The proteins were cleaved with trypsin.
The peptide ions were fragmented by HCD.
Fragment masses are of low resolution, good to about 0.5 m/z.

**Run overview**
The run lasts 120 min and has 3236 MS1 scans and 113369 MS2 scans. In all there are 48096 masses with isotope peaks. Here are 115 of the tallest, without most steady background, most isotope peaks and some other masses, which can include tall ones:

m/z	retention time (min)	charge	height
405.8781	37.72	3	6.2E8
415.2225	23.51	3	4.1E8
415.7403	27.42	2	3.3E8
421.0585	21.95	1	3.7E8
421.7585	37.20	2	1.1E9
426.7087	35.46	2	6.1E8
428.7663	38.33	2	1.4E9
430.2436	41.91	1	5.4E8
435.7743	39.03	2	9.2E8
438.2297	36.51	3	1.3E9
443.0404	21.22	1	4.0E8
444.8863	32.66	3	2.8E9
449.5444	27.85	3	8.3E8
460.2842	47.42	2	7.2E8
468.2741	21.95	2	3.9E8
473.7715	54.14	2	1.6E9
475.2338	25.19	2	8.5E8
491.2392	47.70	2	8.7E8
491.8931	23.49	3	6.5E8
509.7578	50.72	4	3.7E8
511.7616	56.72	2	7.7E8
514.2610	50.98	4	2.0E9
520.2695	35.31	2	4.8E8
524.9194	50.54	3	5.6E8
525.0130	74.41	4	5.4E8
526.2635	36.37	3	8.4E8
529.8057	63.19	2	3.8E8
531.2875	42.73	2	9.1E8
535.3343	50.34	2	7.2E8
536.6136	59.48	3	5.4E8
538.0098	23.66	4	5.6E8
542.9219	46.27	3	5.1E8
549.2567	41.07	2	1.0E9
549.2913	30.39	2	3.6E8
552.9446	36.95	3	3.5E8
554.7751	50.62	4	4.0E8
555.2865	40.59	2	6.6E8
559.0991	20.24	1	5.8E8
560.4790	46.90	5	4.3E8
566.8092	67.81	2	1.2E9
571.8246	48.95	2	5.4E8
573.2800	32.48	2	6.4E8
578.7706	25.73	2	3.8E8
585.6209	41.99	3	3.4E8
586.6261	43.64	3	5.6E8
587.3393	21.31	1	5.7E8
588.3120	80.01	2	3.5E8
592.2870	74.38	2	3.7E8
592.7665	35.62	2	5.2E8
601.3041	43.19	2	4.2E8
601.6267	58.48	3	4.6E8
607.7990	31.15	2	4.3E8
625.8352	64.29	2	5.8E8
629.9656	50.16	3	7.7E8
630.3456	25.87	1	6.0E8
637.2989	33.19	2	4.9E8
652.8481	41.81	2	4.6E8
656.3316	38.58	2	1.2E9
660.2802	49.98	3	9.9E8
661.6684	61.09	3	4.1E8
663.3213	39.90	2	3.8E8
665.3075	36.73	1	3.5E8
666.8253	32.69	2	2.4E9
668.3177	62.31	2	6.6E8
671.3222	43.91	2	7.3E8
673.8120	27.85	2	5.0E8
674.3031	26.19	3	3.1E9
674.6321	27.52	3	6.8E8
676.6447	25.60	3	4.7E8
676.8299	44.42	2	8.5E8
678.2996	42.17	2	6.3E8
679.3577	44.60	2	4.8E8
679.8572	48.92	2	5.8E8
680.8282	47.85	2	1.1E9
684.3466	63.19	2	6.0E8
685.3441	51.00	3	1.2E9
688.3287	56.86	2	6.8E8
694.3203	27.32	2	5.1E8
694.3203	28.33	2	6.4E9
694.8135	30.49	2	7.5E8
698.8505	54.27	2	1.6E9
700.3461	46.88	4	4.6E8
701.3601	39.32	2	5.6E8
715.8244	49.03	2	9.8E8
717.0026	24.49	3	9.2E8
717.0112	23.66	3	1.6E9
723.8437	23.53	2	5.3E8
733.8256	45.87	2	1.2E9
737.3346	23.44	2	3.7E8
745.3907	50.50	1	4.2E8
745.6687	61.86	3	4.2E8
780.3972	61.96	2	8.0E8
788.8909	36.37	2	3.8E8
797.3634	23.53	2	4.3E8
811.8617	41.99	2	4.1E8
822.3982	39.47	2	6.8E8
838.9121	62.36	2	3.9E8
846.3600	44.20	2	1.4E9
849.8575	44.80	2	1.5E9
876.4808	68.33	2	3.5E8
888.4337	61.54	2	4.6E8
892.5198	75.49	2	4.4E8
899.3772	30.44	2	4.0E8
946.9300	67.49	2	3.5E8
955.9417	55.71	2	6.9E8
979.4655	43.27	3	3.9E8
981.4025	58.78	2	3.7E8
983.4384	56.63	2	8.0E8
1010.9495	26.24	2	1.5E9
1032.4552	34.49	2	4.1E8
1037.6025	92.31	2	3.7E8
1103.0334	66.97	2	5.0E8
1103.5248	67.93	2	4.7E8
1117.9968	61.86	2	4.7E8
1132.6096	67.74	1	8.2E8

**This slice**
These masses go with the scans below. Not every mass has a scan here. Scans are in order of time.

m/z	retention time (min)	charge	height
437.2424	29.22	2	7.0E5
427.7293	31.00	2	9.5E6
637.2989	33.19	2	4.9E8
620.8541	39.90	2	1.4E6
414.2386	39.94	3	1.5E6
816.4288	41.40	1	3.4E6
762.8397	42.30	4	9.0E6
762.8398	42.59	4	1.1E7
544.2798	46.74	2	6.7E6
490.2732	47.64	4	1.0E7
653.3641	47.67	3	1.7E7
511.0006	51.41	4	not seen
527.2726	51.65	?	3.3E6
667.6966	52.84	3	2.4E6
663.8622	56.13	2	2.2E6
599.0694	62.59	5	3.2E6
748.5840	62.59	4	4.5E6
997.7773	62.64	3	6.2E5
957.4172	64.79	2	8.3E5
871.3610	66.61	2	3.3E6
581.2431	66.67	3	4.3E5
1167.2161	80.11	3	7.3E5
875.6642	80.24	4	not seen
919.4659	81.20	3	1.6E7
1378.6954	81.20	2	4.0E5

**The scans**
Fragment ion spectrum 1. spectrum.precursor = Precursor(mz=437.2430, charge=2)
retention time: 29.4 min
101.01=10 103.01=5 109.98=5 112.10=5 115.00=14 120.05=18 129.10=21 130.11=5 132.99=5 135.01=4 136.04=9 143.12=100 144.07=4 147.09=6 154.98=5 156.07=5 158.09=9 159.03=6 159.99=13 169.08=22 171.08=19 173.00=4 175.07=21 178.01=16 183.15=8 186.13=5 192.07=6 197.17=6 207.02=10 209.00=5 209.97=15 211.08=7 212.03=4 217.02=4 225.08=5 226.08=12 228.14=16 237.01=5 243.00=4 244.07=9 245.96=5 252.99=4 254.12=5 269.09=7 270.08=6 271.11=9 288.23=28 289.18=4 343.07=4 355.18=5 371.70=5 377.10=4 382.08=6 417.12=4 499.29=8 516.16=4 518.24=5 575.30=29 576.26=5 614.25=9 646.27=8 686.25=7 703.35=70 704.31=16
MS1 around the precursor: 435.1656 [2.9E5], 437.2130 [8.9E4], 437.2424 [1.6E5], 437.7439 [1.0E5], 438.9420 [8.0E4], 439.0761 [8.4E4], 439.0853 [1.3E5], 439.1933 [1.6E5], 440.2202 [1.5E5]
Ion assignments: y1 = 175.07, y2 = 288.23, y4 = 518.24, y5 = 575.30, y6 = 646.27, y7 = 703.35, b2 = 171.08, b3 = 228.14, y1-NH3 = 158.09, a2 = 143.12, y2-NH3 or a4 = 271.11, y5+i = 576.26, y7+i = 704.31
Call: GIGAGTELR (high)

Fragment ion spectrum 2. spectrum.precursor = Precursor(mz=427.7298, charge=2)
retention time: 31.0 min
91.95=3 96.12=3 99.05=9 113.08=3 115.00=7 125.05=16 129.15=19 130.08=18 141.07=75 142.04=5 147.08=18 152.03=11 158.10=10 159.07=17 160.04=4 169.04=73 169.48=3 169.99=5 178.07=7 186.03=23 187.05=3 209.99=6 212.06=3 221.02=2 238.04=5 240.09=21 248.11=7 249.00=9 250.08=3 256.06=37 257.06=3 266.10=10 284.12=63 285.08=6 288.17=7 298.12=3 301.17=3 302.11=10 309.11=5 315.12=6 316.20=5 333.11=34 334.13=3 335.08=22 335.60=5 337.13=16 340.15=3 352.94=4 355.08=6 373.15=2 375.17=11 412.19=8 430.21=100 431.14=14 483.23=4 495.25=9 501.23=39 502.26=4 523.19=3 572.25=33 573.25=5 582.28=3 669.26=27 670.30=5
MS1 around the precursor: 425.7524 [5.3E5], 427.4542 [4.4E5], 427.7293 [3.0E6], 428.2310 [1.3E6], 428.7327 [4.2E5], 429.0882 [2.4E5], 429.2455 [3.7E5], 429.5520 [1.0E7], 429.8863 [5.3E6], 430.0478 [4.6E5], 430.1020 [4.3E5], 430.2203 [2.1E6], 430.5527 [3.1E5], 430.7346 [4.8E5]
Ion assignments: y1 = 147.08, y2 = 333.11, y3 = 430.21, y4 = 501.23, y5 = 572.25, y6 = 669.26, y6^2 = 335.08, b2 = 186.03, y1-H2O = 129.15, y2-H2O = 315.12, y3-H2O = 412.19, y4-H2O = 483.23, b2-NH3 = 169.04, b3-NH3 = 266.10, b4-NH3 = 337.13, a2 = 158.10, imm. W = 159.07, y3+i = 431.14, y4+i = 502.26, y5+i = 573.25, y6+i = 670.30
Call: ANPAAPWK (high)

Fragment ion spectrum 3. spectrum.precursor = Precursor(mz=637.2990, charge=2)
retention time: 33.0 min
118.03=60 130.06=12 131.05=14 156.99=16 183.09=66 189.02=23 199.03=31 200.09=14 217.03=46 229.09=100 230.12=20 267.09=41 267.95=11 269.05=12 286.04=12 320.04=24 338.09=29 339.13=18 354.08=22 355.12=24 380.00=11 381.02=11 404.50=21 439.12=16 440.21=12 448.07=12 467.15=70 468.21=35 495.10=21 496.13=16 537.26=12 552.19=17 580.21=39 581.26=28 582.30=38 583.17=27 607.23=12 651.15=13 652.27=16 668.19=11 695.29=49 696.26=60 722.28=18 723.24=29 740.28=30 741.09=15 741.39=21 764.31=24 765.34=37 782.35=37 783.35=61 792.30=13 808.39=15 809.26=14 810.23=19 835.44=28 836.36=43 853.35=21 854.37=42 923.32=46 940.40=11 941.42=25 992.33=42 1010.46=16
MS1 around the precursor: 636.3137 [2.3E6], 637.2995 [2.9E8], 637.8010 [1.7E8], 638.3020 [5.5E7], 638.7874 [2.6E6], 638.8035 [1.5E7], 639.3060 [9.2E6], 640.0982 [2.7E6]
Ion assignments: y1 = 118.03, y10^2 = 537.26, b3 = 338.09, b4 = 467.15, b5 = 580.21, b6 = 695.29, b7 = 782.35, b8 = 853.35, b9 = 940.40, y2-H2O = 229.09, b2-H2O = 183.09, b3-H2O = 320.04, b7-H2O = 764.31, a4 = 439.12, a5 = 552.19
Call: ISHELDSASSEV (high)

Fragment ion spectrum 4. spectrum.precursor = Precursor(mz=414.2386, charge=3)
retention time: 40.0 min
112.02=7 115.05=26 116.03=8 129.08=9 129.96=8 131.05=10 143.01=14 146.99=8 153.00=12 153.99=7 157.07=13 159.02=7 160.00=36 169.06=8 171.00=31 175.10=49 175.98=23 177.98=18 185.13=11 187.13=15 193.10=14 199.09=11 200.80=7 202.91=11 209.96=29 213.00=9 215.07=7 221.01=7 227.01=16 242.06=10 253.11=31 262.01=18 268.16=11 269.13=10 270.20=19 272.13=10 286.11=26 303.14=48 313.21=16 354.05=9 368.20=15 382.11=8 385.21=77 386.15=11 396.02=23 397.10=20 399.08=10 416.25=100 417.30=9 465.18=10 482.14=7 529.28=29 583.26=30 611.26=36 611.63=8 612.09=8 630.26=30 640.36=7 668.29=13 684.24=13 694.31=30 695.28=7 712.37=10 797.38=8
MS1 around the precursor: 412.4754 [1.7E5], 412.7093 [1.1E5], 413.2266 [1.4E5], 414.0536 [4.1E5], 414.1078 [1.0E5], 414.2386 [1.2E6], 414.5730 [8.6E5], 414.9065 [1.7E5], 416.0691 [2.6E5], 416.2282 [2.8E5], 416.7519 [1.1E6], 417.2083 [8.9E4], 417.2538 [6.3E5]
Ion assignments: y1 = 175.10, y2 = 303.14, y3 = 416.25, y4 = 529.28, b2 = 270.20, b3 = 385.21, b3^2 = 193.10, b4 = 482.14, b5 = 611.26, b6 = 712.37, y1-H2O = 157.07, y2-NH3 = 286.11, b2-NH3 = 253.11, b3-NH3 = 368.20, b4-NH3 = 465.18, b6-H2O = 694.31, b3+i = 386.15, y3+i = 417.30
Call: LRDPETLIQR (high)

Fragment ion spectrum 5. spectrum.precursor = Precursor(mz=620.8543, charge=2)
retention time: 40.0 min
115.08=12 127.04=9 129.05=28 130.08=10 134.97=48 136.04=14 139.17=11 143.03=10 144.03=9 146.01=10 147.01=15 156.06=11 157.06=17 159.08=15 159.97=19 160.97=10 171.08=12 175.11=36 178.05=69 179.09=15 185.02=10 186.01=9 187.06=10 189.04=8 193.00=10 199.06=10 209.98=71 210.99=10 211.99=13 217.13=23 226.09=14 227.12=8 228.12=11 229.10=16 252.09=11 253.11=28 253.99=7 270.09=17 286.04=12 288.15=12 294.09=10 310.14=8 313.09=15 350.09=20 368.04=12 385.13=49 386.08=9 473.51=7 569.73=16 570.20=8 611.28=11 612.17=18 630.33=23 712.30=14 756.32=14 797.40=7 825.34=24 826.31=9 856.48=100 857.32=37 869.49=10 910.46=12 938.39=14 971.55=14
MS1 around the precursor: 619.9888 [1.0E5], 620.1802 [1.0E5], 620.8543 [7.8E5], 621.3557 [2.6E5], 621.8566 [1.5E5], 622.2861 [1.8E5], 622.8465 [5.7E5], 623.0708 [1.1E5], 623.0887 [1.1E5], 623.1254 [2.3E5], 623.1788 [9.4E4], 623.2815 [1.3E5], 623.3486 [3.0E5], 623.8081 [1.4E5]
The same neutral mass as scan 4, in a different charge state and at about the same time. Shared peaks include that scan's b2, b3, b5, b6 and y1.
Ion assignments: y1 = 175.11, y5 = 630.33, y7 = 856.48, y8 = 971.55, b2 = 270.09, b3 = 385.13, b5 = 611.28, b6 = 712.30, b7 = 825.34, b8 = 938.39, y1-H2O = 157.06, y2-NH3 = 286.04, b2-H2O = 252.09, b2-NH3 = 253.11, b3-NH3 = 368.04, a7 = 797.40, b3+i = 386.08, b7+i = 826.31, y7+i = 857.32
Call: LRDPETLIQR (high)

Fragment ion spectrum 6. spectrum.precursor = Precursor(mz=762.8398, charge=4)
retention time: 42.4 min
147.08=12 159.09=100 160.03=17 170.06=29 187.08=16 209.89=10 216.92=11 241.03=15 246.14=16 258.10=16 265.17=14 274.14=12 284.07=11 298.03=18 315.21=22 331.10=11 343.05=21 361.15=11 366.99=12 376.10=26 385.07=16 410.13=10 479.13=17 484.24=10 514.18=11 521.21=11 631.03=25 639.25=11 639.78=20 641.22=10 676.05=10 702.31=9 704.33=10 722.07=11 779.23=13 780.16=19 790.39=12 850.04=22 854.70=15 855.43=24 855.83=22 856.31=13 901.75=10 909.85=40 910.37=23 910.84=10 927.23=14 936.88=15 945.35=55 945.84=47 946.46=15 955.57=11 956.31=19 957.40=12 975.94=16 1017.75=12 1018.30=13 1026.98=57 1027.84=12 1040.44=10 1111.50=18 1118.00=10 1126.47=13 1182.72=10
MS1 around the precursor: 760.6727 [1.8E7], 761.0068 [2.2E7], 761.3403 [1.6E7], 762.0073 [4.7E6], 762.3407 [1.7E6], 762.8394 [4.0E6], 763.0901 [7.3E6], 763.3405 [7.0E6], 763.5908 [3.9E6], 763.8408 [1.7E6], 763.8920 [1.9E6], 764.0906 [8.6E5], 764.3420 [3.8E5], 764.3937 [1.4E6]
Ion assignments: y1 = 147.08, y3 = 376.10, y8 = 1040.44, y9 = 1111.50, b3 = 361.15, y2-NH3 = 258.10, y7-NH3 = 910.37, b3-H2O = 343.05, y6 or b7 = 790.39, imm. W = 159.09
Call: SSWQEGDTYAC(cam)VVM(cam)HEALHNHYTQK (very low); else SSWQEGDTYAC(cam)VVMH(cam)EALHNHYTQK (very low)
These differ only in where the modification sits.

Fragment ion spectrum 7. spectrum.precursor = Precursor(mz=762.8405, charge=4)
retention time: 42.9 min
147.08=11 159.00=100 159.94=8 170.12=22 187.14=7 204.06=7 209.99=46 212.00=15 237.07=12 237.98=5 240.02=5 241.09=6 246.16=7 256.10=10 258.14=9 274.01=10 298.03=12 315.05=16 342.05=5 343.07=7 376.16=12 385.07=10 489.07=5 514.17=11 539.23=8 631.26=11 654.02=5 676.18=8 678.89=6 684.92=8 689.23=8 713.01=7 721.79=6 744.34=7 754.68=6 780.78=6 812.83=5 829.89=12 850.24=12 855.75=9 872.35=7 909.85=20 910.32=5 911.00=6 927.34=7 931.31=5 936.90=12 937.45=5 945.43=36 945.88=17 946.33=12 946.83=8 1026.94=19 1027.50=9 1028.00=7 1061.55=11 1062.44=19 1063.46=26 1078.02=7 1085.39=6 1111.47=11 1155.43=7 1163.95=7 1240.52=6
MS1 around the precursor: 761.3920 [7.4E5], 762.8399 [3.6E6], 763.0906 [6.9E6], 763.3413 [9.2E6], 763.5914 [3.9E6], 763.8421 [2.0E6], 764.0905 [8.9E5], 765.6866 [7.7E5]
Ion assignments: y1 = 147.08, y3 = 376.16, y4 = 539.23, y5 = 676.18, y7 = 927.34, y10 = 1240.52, y11^2 = 689.23, y12^2 = 754.68, b4 = 489.07, b18^2 = 1061.55, y2-NH3 = 258.14, y7-NH3 = 910.32, b3-H2O = 343.07, b8-NH3 = 931.31, y9 or b9 = 1111.47, imm. W = 159.00
Call: SSWQE(cam)GDTYAC(cam)VVMHEALHNHYTQK (very low); else SSWQEGDTYAC(cam)VVM(cam)HEALHNHYTQK (very low)
These differ only in where the modification sits.

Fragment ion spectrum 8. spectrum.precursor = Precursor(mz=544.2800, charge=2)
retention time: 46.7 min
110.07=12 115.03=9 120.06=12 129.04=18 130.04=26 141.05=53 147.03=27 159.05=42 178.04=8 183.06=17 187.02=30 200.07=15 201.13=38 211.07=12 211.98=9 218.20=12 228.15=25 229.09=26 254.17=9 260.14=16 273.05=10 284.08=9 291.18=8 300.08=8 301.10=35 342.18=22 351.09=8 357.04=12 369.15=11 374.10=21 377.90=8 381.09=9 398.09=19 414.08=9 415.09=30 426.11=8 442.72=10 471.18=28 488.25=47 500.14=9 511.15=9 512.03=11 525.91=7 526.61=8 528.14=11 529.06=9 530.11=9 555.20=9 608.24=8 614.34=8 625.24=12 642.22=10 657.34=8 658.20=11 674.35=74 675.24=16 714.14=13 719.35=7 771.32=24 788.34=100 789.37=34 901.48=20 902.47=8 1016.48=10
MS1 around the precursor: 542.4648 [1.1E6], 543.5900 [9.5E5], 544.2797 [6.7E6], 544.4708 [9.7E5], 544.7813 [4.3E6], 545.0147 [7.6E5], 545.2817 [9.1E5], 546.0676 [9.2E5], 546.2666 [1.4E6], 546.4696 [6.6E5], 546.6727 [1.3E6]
Ion assignments: y1 = 147.03, y2 = 260.14, y3 = 374.10, y4 = 488.25, y5 = 674.35, y6 = 788.34, y7 = 901.48, y8 = 1016.48, b2 = 187.02, b3 = 300.08, b4 = 414.08, b6 = 714.14, y1-H2O = 129.04, y1-NH3 = 130.04, y4-NH3 = 471.18, y5-NH3 = 657.34, y6-NH3 = 771.32, y5+i = 675.24, y6+i = 789.37, y7+i = 902.47
Call: ADLNWNNLK (high)

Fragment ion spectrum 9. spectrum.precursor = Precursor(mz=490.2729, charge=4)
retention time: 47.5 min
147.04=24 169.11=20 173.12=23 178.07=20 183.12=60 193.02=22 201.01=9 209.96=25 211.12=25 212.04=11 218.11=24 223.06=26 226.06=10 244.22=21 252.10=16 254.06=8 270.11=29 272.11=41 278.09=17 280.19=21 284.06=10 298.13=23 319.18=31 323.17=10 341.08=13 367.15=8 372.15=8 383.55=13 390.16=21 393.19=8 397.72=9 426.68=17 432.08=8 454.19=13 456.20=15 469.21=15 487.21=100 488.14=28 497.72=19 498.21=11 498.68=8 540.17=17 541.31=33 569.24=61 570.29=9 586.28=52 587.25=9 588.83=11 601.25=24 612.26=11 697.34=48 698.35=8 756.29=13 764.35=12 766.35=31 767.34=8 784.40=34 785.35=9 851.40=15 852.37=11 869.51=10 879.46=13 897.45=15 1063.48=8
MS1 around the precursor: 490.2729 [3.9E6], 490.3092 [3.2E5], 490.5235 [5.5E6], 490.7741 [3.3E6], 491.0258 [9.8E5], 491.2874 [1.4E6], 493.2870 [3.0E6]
Ion assignments: y1 = 147.04, y2 = 218.11, y3 = 319.18, y4 = 390.16, y5 = 487.21, y6 = 601.25, y7 = 764.35, y8 = 851.40, b2 = 272.11, b4 = 456.20, b5 = 569.24, b6 = 697.34, b7^2 = 397.72, b8^2 = 454.19, b9^2 = 497.72, y4-H2O = 372.15, y5-H2O = 469.21, b2-H2O = 254.06, b11-H2O^2 = 588.83, b17-H2O^2 = 897.45, a3 = 341.08, a7 = 766.35, a8 = 879.46, y5^2 or a2 = 244.22, y5+i = 488.14, b5+i = 570.29, b6+i = 698.35
Call: RDPSLKPLSISYNPATAK (high)

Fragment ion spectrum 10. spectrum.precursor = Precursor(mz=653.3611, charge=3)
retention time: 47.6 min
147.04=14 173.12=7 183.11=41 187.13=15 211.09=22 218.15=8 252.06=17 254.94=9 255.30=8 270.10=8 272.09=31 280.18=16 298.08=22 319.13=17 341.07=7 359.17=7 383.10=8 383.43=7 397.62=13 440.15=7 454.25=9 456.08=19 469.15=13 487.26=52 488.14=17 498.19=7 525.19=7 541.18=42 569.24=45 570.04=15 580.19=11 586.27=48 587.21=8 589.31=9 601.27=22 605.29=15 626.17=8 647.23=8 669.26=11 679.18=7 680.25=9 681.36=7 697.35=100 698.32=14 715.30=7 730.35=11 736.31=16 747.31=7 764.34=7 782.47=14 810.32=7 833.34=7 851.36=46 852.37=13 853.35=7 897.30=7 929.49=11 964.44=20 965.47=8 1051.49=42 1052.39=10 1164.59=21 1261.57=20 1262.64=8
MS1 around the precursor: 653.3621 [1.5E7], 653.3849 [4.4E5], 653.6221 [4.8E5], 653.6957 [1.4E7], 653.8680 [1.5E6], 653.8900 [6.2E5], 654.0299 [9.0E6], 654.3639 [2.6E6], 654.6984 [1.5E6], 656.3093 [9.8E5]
The same neutral mass as scan 9, in a different charge state and at about the same time. The peaks in common include that scan's b9^2, y1, y2, y3, y5, y6, y7 and y8.
Ion assignments: y1 = 147.04, y2 = 218.15, y3 = 319.13, y5 = 487.26, y6 = 601.27, y7 = 764.34, y8 = 851.36, y9 = 964.44, y10 = 1051.49, y11 = 1164.59, y12 = 1261.57, b2 = 272.09, b4 = 456.08, b5 = 569.24, b6 = 697.35, b7^2 = 397.62, b8^2 = 454.25, b9^2 = 498.19, b13^2 = 736.31, y5-H2O = 469.15, y7-NH3 = 747.31, y8-H2O = 833.34, b6-NH3 = 680.25, a3 = 341.07, b11-NH3^2 or b11-H2O^2 = 589.31, y5+i = 488.14, b5+i = 570.04, b6+i = 698.32, y8+i = 852.37, y9+i = 965.47, y10+i = 1052.39, y12+i = 1262.64
Call: RDPSLKPLSISYNPATAK (high)

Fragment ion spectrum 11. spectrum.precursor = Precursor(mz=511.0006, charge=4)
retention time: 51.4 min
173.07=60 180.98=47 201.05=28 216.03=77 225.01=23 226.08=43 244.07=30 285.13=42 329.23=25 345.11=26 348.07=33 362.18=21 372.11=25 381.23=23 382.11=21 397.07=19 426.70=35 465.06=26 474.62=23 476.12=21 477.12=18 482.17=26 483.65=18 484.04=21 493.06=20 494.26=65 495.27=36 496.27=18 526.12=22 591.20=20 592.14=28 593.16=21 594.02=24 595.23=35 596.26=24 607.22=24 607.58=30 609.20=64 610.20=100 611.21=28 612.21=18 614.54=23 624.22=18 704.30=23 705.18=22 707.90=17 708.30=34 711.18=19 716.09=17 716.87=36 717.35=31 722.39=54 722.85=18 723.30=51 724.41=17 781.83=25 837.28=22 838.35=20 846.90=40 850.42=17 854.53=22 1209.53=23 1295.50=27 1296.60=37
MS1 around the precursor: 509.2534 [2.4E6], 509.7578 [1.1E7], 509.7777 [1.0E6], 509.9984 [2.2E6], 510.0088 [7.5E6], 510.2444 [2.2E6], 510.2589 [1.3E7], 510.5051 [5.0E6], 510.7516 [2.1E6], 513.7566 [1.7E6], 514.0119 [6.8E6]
Ion assignments: y6^2 = 362.18, y9^2 = 526.12, y16^3 = 609.20, b2 = 216.03, b3 = 345.11, b11^2 = 610.20, b13^2 = 708.30, y2-H2O = 285.13
Call: SQELC(cam)GSEVPMVPEHGRK selected as M+1 (low)

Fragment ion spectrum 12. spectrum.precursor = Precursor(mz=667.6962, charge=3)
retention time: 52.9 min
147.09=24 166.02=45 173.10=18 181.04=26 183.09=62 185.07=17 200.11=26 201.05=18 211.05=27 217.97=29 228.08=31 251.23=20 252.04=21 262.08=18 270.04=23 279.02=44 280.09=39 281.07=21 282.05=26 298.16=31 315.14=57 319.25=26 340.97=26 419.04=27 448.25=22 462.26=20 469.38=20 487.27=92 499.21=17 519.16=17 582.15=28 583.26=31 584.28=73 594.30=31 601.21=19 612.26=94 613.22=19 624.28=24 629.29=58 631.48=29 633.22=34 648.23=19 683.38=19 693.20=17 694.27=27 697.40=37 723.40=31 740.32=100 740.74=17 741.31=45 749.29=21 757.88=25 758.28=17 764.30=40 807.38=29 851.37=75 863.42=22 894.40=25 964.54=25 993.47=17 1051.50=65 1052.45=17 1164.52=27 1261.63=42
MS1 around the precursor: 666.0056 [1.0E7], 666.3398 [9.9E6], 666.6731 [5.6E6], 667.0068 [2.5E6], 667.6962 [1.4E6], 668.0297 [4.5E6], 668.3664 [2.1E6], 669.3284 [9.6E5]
Relative to scan 9, the neutral mass is about 43.00 Da heavier. The peaks in common include that scan's y1, y2, y3, y5, y6, y7 and y8. Moved by the same mass, divided by the ion's charge: scan 9's b2 to 315.14, b4 to 499.21, b5 to 612.26, b6 to 740.32, b9^2 to 519.16.
Ion assignments: y1 = 147.09, y2 = 217.97, y3 = 319.25, y5 = 487.27, y6 = 601.21, y7 = 764.30, y8 = 851.37, y9 = 964.54, y10 = 1051.50, y11 = 1164.52, y11^2 = 583.26, y12 = 1261.63, y12^2 = 631.48, b1 = 200.11, b2 = 315.14, b4 = 499.21, b5 = 612.26, b6 = 740.32, b9^2 = 519.16, b13^2 = 757.88, y6-NH3 or a5 = 584.28, b5+i = 613.22, y10+i = 1052.45
Call: (carb)-RDPSLKPLSISYNPATAK (fairly high)

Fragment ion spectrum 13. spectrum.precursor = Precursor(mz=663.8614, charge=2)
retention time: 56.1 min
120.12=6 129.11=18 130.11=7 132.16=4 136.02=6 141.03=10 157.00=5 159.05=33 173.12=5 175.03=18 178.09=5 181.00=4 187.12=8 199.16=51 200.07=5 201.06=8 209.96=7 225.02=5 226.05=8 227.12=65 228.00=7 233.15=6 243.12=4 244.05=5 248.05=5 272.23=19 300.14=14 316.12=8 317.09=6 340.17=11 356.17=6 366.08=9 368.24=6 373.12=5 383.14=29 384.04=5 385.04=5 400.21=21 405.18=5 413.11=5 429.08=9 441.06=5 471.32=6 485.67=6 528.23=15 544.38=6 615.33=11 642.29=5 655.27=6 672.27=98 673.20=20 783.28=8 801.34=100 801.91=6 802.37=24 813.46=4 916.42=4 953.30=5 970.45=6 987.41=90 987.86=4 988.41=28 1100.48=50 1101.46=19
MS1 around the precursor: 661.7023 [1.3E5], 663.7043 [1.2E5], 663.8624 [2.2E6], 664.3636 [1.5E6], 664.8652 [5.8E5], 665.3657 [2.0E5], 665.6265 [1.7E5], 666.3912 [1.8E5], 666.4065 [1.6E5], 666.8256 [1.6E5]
Ion assignments: y1 = 175.03, y3 = 400.21, y4 = 471.32, y5 = 528.23, y6 = 615.33, y7 = 672.27, y8 = 801.34, y9 = 987.41, y10 = 1100.48, b2 = 227.12, b3 = 340.17, y1-H2O = 157.00, y3-NH3 = 383.14, y8-H2O = 783.28, y9-NH3 = 970.45, a2 = 199.16, imm. W = 159.05, y3-NH3+i = 384.04, y7+i = 673.20, y10+i = 1101.46
Call: LLLWEGSGAPQR (high)

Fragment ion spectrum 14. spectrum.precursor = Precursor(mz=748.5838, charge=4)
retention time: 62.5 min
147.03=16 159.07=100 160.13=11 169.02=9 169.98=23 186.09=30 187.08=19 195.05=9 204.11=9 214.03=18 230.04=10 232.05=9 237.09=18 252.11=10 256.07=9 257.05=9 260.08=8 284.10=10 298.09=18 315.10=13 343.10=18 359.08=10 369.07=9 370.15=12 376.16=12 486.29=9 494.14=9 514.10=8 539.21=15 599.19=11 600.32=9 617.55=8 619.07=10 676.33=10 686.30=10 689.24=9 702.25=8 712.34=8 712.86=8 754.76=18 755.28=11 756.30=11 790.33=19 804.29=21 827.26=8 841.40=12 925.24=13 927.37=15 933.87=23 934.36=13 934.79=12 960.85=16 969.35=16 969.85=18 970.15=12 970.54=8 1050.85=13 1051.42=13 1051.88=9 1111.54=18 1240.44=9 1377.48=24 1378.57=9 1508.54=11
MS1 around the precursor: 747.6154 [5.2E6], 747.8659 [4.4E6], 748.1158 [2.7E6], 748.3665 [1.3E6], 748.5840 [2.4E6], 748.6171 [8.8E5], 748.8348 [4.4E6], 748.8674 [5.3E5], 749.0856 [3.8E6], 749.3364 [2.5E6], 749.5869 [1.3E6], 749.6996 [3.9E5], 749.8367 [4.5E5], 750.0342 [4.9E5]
Ion assignments: y1 = 147.03, y3 = 376.16, y4 = 539.21, y5 = 676.33, y6 = 790.33, y7 = 927.37, y9 = 1111.54, y10 = 1240.44, y11 = 1377.48, y11^2 = 689.24, y12 = 1508.54, y12^2 = 754.76, y13^2 = 804.29, y15^2 = 933.87, y16^2 = 969.85, y17^2 = 1050.85, y2-H2O = 257.05, y3-NH3 = 359.08, b3-H2O = 343.10, imm. W = 159.07, y11+i = 1378.57
Call: SSWQEGDTYAC(cam)VVMHEALHNHYTQK (high)

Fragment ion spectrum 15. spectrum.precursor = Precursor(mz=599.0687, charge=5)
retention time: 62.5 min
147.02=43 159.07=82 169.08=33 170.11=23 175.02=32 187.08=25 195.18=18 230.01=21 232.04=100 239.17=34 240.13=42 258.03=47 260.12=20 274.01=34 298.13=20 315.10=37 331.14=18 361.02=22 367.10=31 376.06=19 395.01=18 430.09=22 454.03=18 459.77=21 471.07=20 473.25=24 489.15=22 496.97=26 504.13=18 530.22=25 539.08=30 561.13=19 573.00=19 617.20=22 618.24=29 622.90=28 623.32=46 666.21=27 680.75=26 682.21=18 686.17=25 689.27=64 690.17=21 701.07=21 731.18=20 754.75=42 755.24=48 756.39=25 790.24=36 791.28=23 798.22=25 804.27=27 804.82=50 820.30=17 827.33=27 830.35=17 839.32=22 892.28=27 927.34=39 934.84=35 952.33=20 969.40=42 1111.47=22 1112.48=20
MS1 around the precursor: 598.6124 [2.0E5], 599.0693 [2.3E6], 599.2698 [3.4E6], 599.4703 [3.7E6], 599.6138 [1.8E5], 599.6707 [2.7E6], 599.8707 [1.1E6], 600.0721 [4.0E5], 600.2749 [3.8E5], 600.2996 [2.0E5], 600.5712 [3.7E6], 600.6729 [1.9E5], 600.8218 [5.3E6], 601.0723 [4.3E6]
Same neutral mass as scan 14, in a different charge state and at about the same time. Shared peaks include that scan's y1, y3, y4, y7, y9, y11^2, y12^2 and y16^2.
Ion assignments: y1 = 147.02, y3 = 376.06, y4 = 539.08, y7 = 927.34, y9 = 1111.47, y11^2 = 689.27, y12^2 = 755.24, y13^2 = 804.82, y15^3 = 622.90, y16^2 = 969.40, y17^3 = 701.07, b2 = 175.02, b3 = 361.02, b4 = 489.15, b5 = 618.24, y2-NH3 = 258.03, b4-H2O = 471.07, b7 or y6 = 790.24, imm. W = 159.07
Call: SSWQEGDTYAC(cam)VVMHEALHNHYTQK (high)

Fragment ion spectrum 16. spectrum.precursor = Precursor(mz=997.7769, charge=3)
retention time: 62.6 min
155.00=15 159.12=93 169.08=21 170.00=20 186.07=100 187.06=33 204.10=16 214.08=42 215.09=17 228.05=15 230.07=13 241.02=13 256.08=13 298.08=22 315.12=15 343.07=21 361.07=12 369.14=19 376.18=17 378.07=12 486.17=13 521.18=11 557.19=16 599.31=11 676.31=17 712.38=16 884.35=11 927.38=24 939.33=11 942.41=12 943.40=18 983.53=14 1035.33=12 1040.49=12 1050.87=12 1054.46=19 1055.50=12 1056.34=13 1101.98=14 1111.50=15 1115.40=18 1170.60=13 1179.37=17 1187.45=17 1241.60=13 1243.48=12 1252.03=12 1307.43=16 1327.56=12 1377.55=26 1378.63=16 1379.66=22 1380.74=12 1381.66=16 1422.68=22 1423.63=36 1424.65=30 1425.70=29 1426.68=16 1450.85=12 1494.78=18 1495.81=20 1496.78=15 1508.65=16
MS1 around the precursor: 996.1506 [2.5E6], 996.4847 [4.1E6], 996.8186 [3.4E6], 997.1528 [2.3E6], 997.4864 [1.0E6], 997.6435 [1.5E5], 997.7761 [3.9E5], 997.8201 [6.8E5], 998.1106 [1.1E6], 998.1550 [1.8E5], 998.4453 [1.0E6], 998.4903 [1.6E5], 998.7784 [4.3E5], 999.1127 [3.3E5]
Same neutral mass as scan 15, at another charge and at about the same time. The peaks in common include scan 15's b3, y3, y7 and y9.
Ion assignments: y3 = 376.18, y5 = 676.31, y7 = 927.38, y8 = 1040.49, y9 = 1111.50, y11 = 1377.55, y12 = 1508.65, y17^2 = 1050.87, y20^2 = 1187.45, y21^2 = 1252.03, b3 = 361.07, b9 = 1054.46, b3-H2O = 343.07, y4-H2O or y8^2 = 521.18, imm. W = 159.12, b9+i = 1055.50, y11+i = 1378.63
Call: SSWQEGDTYAC(cam)VVMHEALHNHYTQK (high)

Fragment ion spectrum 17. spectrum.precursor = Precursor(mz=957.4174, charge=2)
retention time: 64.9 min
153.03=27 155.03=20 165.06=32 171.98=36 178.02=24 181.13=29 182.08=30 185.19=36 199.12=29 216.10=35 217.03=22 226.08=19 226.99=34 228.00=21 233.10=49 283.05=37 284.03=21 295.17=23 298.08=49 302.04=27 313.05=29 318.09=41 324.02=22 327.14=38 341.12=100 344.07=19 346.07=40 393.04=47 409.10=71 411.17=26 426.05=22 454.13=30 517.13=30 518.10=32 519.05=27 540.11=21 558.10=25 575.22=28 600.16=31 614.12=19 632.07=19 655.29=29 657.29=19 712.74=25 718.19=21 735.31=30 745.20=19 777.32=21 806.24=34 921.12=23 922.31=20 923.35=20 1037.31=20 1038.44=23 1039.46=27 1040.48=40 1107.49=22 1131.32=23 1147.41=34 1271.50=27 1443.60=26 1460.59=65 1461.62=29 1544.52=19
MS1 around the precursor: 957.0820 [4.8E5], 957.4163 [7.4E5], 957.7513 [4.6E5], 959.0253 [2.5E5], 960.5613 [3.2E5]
Ion assignments: y3 = 327.14, y5 = 575.22, y6 = 735.31, y7 = 806.24, y9^2 = 518.10, y10 = 1147.41, y13 = 1460.59, b1 = 181.13, b2 = 341.12, b3 = 454.13, y2-H2O = 171.98, y5-NH3 = 558.10, y6-NH3 = 718.19, y13-NH3 = 1443.60, b2-NH3 = 324.02, a1 = 153.03, a2 = 313.05, a3 = 426.05, y13+i = 1461.62
Call: (carb)-HC(cam)LPSELLDAC(cam)TFHGN (fairly high)

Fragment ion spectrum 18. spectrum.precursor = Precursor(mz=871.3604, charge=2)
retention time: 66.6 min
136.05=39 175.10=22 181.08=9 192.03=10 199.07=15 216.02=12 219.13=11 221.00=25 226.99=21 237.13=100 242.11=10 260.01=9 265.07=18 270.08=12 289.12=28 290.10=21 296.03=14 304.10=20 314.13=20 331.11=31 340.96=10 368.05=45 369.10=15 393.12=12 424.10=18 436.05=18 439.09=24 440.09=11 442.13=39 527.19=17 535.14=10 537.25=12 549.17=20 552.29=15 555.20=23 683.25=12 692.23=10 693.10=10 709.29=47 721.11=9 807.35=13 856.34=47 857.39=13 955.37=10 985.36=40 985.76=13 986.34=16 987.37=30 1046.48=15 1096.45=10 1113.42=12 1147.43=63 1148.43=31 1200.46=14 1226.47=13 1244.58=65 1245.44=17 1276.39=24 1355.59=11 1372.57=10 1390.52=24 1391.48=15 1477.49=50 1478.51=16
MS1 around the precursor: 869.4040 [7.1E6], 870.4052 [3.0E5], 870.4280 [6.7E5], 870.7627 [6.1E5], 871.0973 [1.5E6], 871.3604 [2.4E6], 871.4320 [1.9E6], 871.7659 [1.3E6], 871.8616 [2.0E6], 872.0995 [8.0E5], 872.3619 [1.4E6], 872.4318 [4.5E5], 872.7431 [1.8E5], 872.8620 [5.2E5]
Ion assignments: y1 = 175.10, y2 = 289.12, y4 = 549.17, y5 = 709.29, y6 = 856.34, y7 = 987.37, y8 = 1147.43, y9 = 1276.39, y10 = 1390.52, y11 = 1477.49, b2 = 265.07, y5-NH3 = 692.23, a2 = 237.13, imm. Y = 136.05, y6+i = 857.39, y8+i = 1148.43, y10+i = 1391.48, y11+i = 1478.51
Call: TYSNEC(cam)MFC(cam)FLNR (high)

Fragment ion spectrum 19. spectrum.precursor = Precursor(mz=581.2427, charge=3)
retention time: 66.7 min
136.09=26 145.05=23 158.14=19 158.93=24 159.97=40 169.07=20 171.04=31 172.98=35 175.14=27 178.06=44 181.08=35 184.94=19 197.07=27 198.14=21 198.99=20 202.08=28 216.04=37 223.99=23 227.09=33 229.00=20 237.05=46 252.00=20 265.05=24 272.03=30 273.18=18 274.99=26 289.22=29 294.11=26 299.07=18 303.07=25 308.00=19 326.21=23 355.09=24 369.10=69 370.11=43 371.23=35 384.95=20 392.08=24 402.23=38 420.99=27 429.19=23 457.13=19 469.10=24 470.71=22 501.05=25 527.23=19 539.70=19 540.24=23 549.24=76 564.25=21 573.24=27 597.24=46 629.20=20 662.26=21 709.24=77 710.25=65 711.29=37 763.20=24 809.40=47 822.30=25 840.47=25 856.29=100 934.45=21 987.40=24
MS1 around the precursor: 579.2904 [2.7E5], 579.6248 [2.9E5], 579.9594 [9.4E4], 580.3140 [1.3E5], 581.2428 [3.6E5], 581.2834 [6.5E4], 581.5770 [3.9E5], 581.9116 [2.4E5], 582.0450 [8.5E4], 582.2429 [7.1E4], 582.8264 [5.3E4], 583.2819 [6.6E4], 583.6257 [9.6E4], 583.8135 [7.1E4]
Same neutral mass as scan 18, in a different charge state and at about the same time. The peaks in common include that scan's b2, y1, y2, y4, y5, y6 and y7.
Ion assignments: y1 = 175.14, y2 = 289.22, y2^2 = 145.05, y3 = 402.23, y4 = 549.24, y5 = 709.24, y5^2 = 355.09, y6 = 856.29, y6^2 = 429.19, y7 = 987.40, b2 = 265.05, b9^2 = 597.24, y2-NH3 = 272.03, b6-H2O^2 = 369.10, a2 = 237.05, imm. Y = 136.09
Call: TYSNEC(cam)MFC(cam)FLNR (high)

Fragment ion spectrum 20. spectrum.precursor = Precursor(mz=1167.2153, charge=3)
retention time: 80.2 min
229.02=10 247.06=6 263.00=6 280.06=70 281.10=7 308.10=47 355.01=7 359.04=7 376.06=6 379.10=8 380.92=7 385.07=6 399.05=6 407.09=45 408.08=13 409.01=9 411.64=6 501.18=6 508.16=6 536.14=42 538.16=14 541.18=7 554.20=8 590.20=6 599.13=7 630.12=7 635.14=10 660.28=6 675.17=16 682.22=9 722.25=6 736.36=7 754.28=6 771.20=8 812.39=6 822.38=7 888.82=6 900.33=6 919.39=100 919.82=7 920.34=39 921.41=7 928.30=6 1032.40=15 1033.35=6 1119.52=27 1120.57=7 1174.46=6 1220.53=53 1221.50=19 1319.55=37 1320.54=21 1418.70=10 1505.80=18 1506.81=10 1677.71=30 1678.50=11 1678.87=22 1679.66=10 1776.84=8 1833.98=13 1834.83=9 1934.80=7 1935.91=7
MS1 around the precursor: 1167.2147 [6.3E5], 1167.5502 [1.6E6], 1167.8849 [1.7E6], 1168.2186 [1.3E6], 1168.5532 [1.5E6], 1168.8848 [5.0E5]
Ion assignments: y4 = 538.16, y5 = 675.17, y6 = 822.38, y6^2 = 411.64, y7 = 919.39, y9 = 1119.52, y10 = 1220.53, y11 = 1319.55, y11^2 = 660.28, y12 = 1418.70, y13 = 1505.80, y15 = 1677.71, y16 = 1776.84, y16^2 = 888.82, y17 = 1833.98, y18 = 1934.80, y23^2 = 1174.46, b2 = 308.10, b3 = 407.09, b4 = 536.14, b5 = 635.14, b6 = 736.36, a2 = 280.06, a3 = 379.10, a4 = 508.16, y8 or b21-H2O^2 = 1032.40, b3+i = 408.08, y9+i = 1120.57, y10+i = 1221.50, y11+i = 1320.54, y13+i = 1506.81, y17+i = 1834.83, y18+i = 1935.91
Call: C(cam)FVEVTEEGTEAAAATGVGDSVVTSLPFHESFR (high)

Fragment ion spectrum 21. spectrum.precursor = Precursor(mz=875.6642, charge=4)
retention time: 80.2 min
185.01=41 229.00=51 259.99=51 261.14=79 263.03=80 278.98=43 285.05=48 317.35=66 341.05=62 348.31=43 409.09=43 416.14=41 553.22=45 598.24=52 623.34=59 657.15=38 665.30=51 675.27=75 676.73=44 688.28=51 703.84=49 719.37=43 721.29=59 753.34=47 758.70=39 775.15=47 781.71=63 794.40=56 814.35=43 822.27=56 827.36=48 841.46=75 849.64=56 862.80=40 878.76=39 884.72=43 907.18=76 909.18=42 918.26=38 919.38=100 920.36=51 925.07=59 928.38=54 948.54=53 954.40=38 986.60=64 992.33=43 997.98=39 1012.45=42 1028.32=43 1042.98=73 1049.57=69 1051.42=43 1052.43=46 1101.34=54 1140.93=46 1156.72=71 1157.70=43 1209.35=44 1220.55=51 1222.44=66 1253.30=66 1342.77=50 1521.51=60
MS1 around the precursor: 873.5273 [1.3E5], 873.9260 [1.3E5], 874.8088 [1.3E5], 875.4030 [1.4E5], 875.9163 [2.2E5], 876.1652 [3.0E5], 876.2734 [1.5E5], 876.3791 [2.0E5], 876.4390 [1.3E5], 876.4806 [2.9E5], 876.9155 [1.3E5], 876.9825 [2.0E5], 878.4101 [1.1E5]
The same neutral mass as scan 20, in a different charge state and at about the same time. Shared peaks include that scan's y5, y6, y7 and y10.
Ion assignments: y3 = 409.09, y5 = 675.27, y6 = 822.27, y7 = 919.38, y10 = 1220.55, b9 = 1051.42, b17^2 = 862.80, b20^2 = 997.98, b23^2 = 1140.93, y7+i = 920.36
Call: C(cam)FVEVTEEGTEAAAATGVGDSVVTSLPFHESFR (fairly high)

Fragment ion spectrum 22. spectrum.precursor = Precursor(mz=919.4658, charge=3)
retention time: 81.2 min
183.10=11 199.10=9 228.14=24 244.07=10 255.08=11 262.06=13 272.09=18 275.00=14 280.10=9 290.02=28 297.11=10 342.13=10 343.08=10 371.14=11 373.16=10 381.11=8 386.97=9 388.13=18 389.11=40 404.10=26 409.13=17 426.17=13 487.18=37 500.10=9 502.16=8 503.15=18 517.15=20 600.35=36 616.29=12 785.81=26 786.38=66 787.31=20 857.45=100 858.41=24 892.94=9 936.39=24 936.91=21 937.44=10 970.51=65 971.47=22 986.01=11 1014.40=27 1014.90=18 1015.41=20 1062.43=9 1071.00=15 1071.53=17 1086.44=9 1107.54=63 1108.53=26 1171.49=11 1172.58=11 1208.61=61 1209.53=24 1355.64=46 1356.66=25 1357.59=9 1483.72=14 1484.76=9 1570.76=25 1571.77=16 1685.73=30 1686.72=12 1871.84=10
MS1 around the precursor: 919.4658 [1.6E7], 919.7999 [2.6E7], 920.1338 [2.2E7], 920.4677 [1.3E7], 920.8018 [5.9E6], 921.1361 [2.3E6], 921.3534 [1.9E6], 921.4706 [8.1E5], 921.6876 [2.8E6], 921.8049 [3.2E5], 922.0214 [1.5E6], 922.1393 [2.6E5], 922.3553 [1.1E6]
Ion assignments: y2 = 272.09, y3 = 373.16, y4 = 487.18, y4^2 = 244.07, y5 = 600.35, y7 = 857.45, y8 = 970.51, y9 = 1107.54, y10 = 1208.61, y11 = 1355.64, y12 = 1483.72, y13 = 1570.76, y13^2 = 785.81, y14 = 1685.73, y15^2 = 892.94, y16 = 1871.84, y16^2 = 936.39, y18^2 = 1014.40, y19^2 = 1071.00, b2 = 228.14, b3 = 388.13, b4 = 517.15, b5 = 616.29, b10 = 1071.53, y2-NH3 = 255.08, b3-NH3 = 371.14, b4-NH3 = 500.10, y6 or b7 = 786.38, y17^2 or b18^2 = 986.01, y7+i = 858.41, y8+i = 971.47, y9+i = 1108.53, y10+i = 1209.53, y11+i = 1356.66, y12+i = 1484.76, y13+i = 1571.77, y14+i = 1686.72
Call: LNC(cam)EVLGVSVDSQFTHLAWINTPR (high)

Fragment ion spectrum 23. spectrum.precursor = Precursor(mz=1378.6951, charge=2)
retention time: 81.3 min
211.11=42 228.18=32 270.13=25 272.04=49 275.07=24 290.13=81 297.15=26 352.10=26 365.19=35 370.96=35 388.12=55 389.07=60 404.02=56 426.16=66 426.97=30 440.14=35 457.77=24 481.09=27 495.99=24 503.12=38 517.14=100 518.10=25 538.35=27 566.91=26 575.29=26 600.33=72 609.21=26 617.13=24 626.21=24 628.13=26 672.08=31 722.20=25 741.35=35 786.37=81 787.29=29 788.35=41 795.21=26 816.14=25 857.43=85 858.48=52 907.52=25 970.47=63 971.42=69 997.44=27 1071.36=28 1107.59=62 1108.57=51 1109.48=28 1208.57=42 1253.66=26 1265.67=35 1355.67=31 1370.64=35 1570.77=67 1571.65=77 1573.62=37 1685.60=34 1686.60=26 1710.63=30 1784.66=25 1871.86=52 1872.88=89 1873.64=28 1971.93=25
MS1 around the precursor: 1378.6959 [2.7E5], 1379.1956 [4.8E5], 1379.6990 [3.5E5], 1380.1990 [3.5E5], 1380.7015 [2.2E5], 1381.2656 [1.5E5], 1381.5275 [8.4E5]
Same neutral mass as scan 22, in a different charge state and at about the same time. Shared peaks include that scan's y7, y8, y9, y10, y11, y13, y14 and y16.
Ion assignments: y2 = 272.04, y5 = 600.33, y7 = 857.43, y8 = 970.47, y9 = 1107.59, y10 = 1208.57, y11 = 1355.67, y13 = 1570.77, y14 = 1685.60, y16 = 1871.86, b2 = 228.18, b3 = 388.12, b4 = 517.14, b2-NH3 = 211.11, y6 or b7 = 786.37, y19^2 or b10 = 1071.36, p-NH3^2 = 1370.64, b4+i = 518.10, y7+i = 858.48, y9+i = 1108.57, y13+i = 1571.65, y14+i = 1686.60
Call: LNC(cam)EVLGVSVDSQFTHLAWINTPR (high)

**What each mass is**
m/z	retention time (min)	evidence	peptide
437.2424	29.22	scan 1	GIGAGTELR
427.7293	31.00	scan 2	ANPAAPWK
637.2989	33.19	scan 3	ISHELDSASSEV
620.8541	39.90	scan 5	LRDPETLIQR
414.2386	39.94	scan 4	LRDPETLIQR
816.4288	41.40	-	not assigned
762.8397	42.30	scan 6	SSWQEGDTYAC(cam)VVM(cam)HEALHNHYTQK (only a guess)
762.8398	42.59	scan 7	SSWQE(cam)GDTYAC(cam)VVMHEALHNHYTQK (only a guess)
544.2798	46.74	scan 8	ADLNWNNLK
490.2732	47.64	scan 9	RDPSLKPLSISYNPATAK
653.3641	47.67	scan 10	RDPSLKPLSISYNPATAK
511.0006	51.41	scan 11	SQELC(cam)GSEVPMVPEHGRK selected as M+1 (only a guess)
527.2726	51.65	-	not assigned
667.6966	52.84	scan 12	(carb)-RDPSLKPLSISYNPATAK
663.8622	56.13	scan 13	LLLWEGSGAPQR
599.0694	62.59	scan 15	SSWQEGDTYAC(cam)VVMHEALHNHYTQK
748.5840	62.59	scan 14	SSWQEGDTYAC(cam)VVMHEALHNHYTQK
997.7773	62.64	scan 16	SSWQEGDTYAC(cam)VVMHEALHNHYTQK
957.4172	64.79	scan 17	(carb)-HC(cam)LPSELLDAC(cam)TFHGN
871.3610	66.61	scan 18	TYSNEC(cam)MFC(cam)FLNR
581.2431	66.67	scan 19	TYSNEC(cam)MFC(cam)FLNR
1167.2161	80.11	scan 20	C(cam)FVEVTEEGTEAAAATGVGDSVVTSLPFHESFR
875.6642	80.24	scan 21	C(cam)FVEVTEEGTEAAAATGVGDSVVTSLPFHESFR
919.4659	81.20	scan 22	LNC(cam)EVLGVSVDSQFTHLAWINTPR
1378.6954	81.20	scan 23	LNC(cam)EVLGVSVDSQFTHLAWINTPR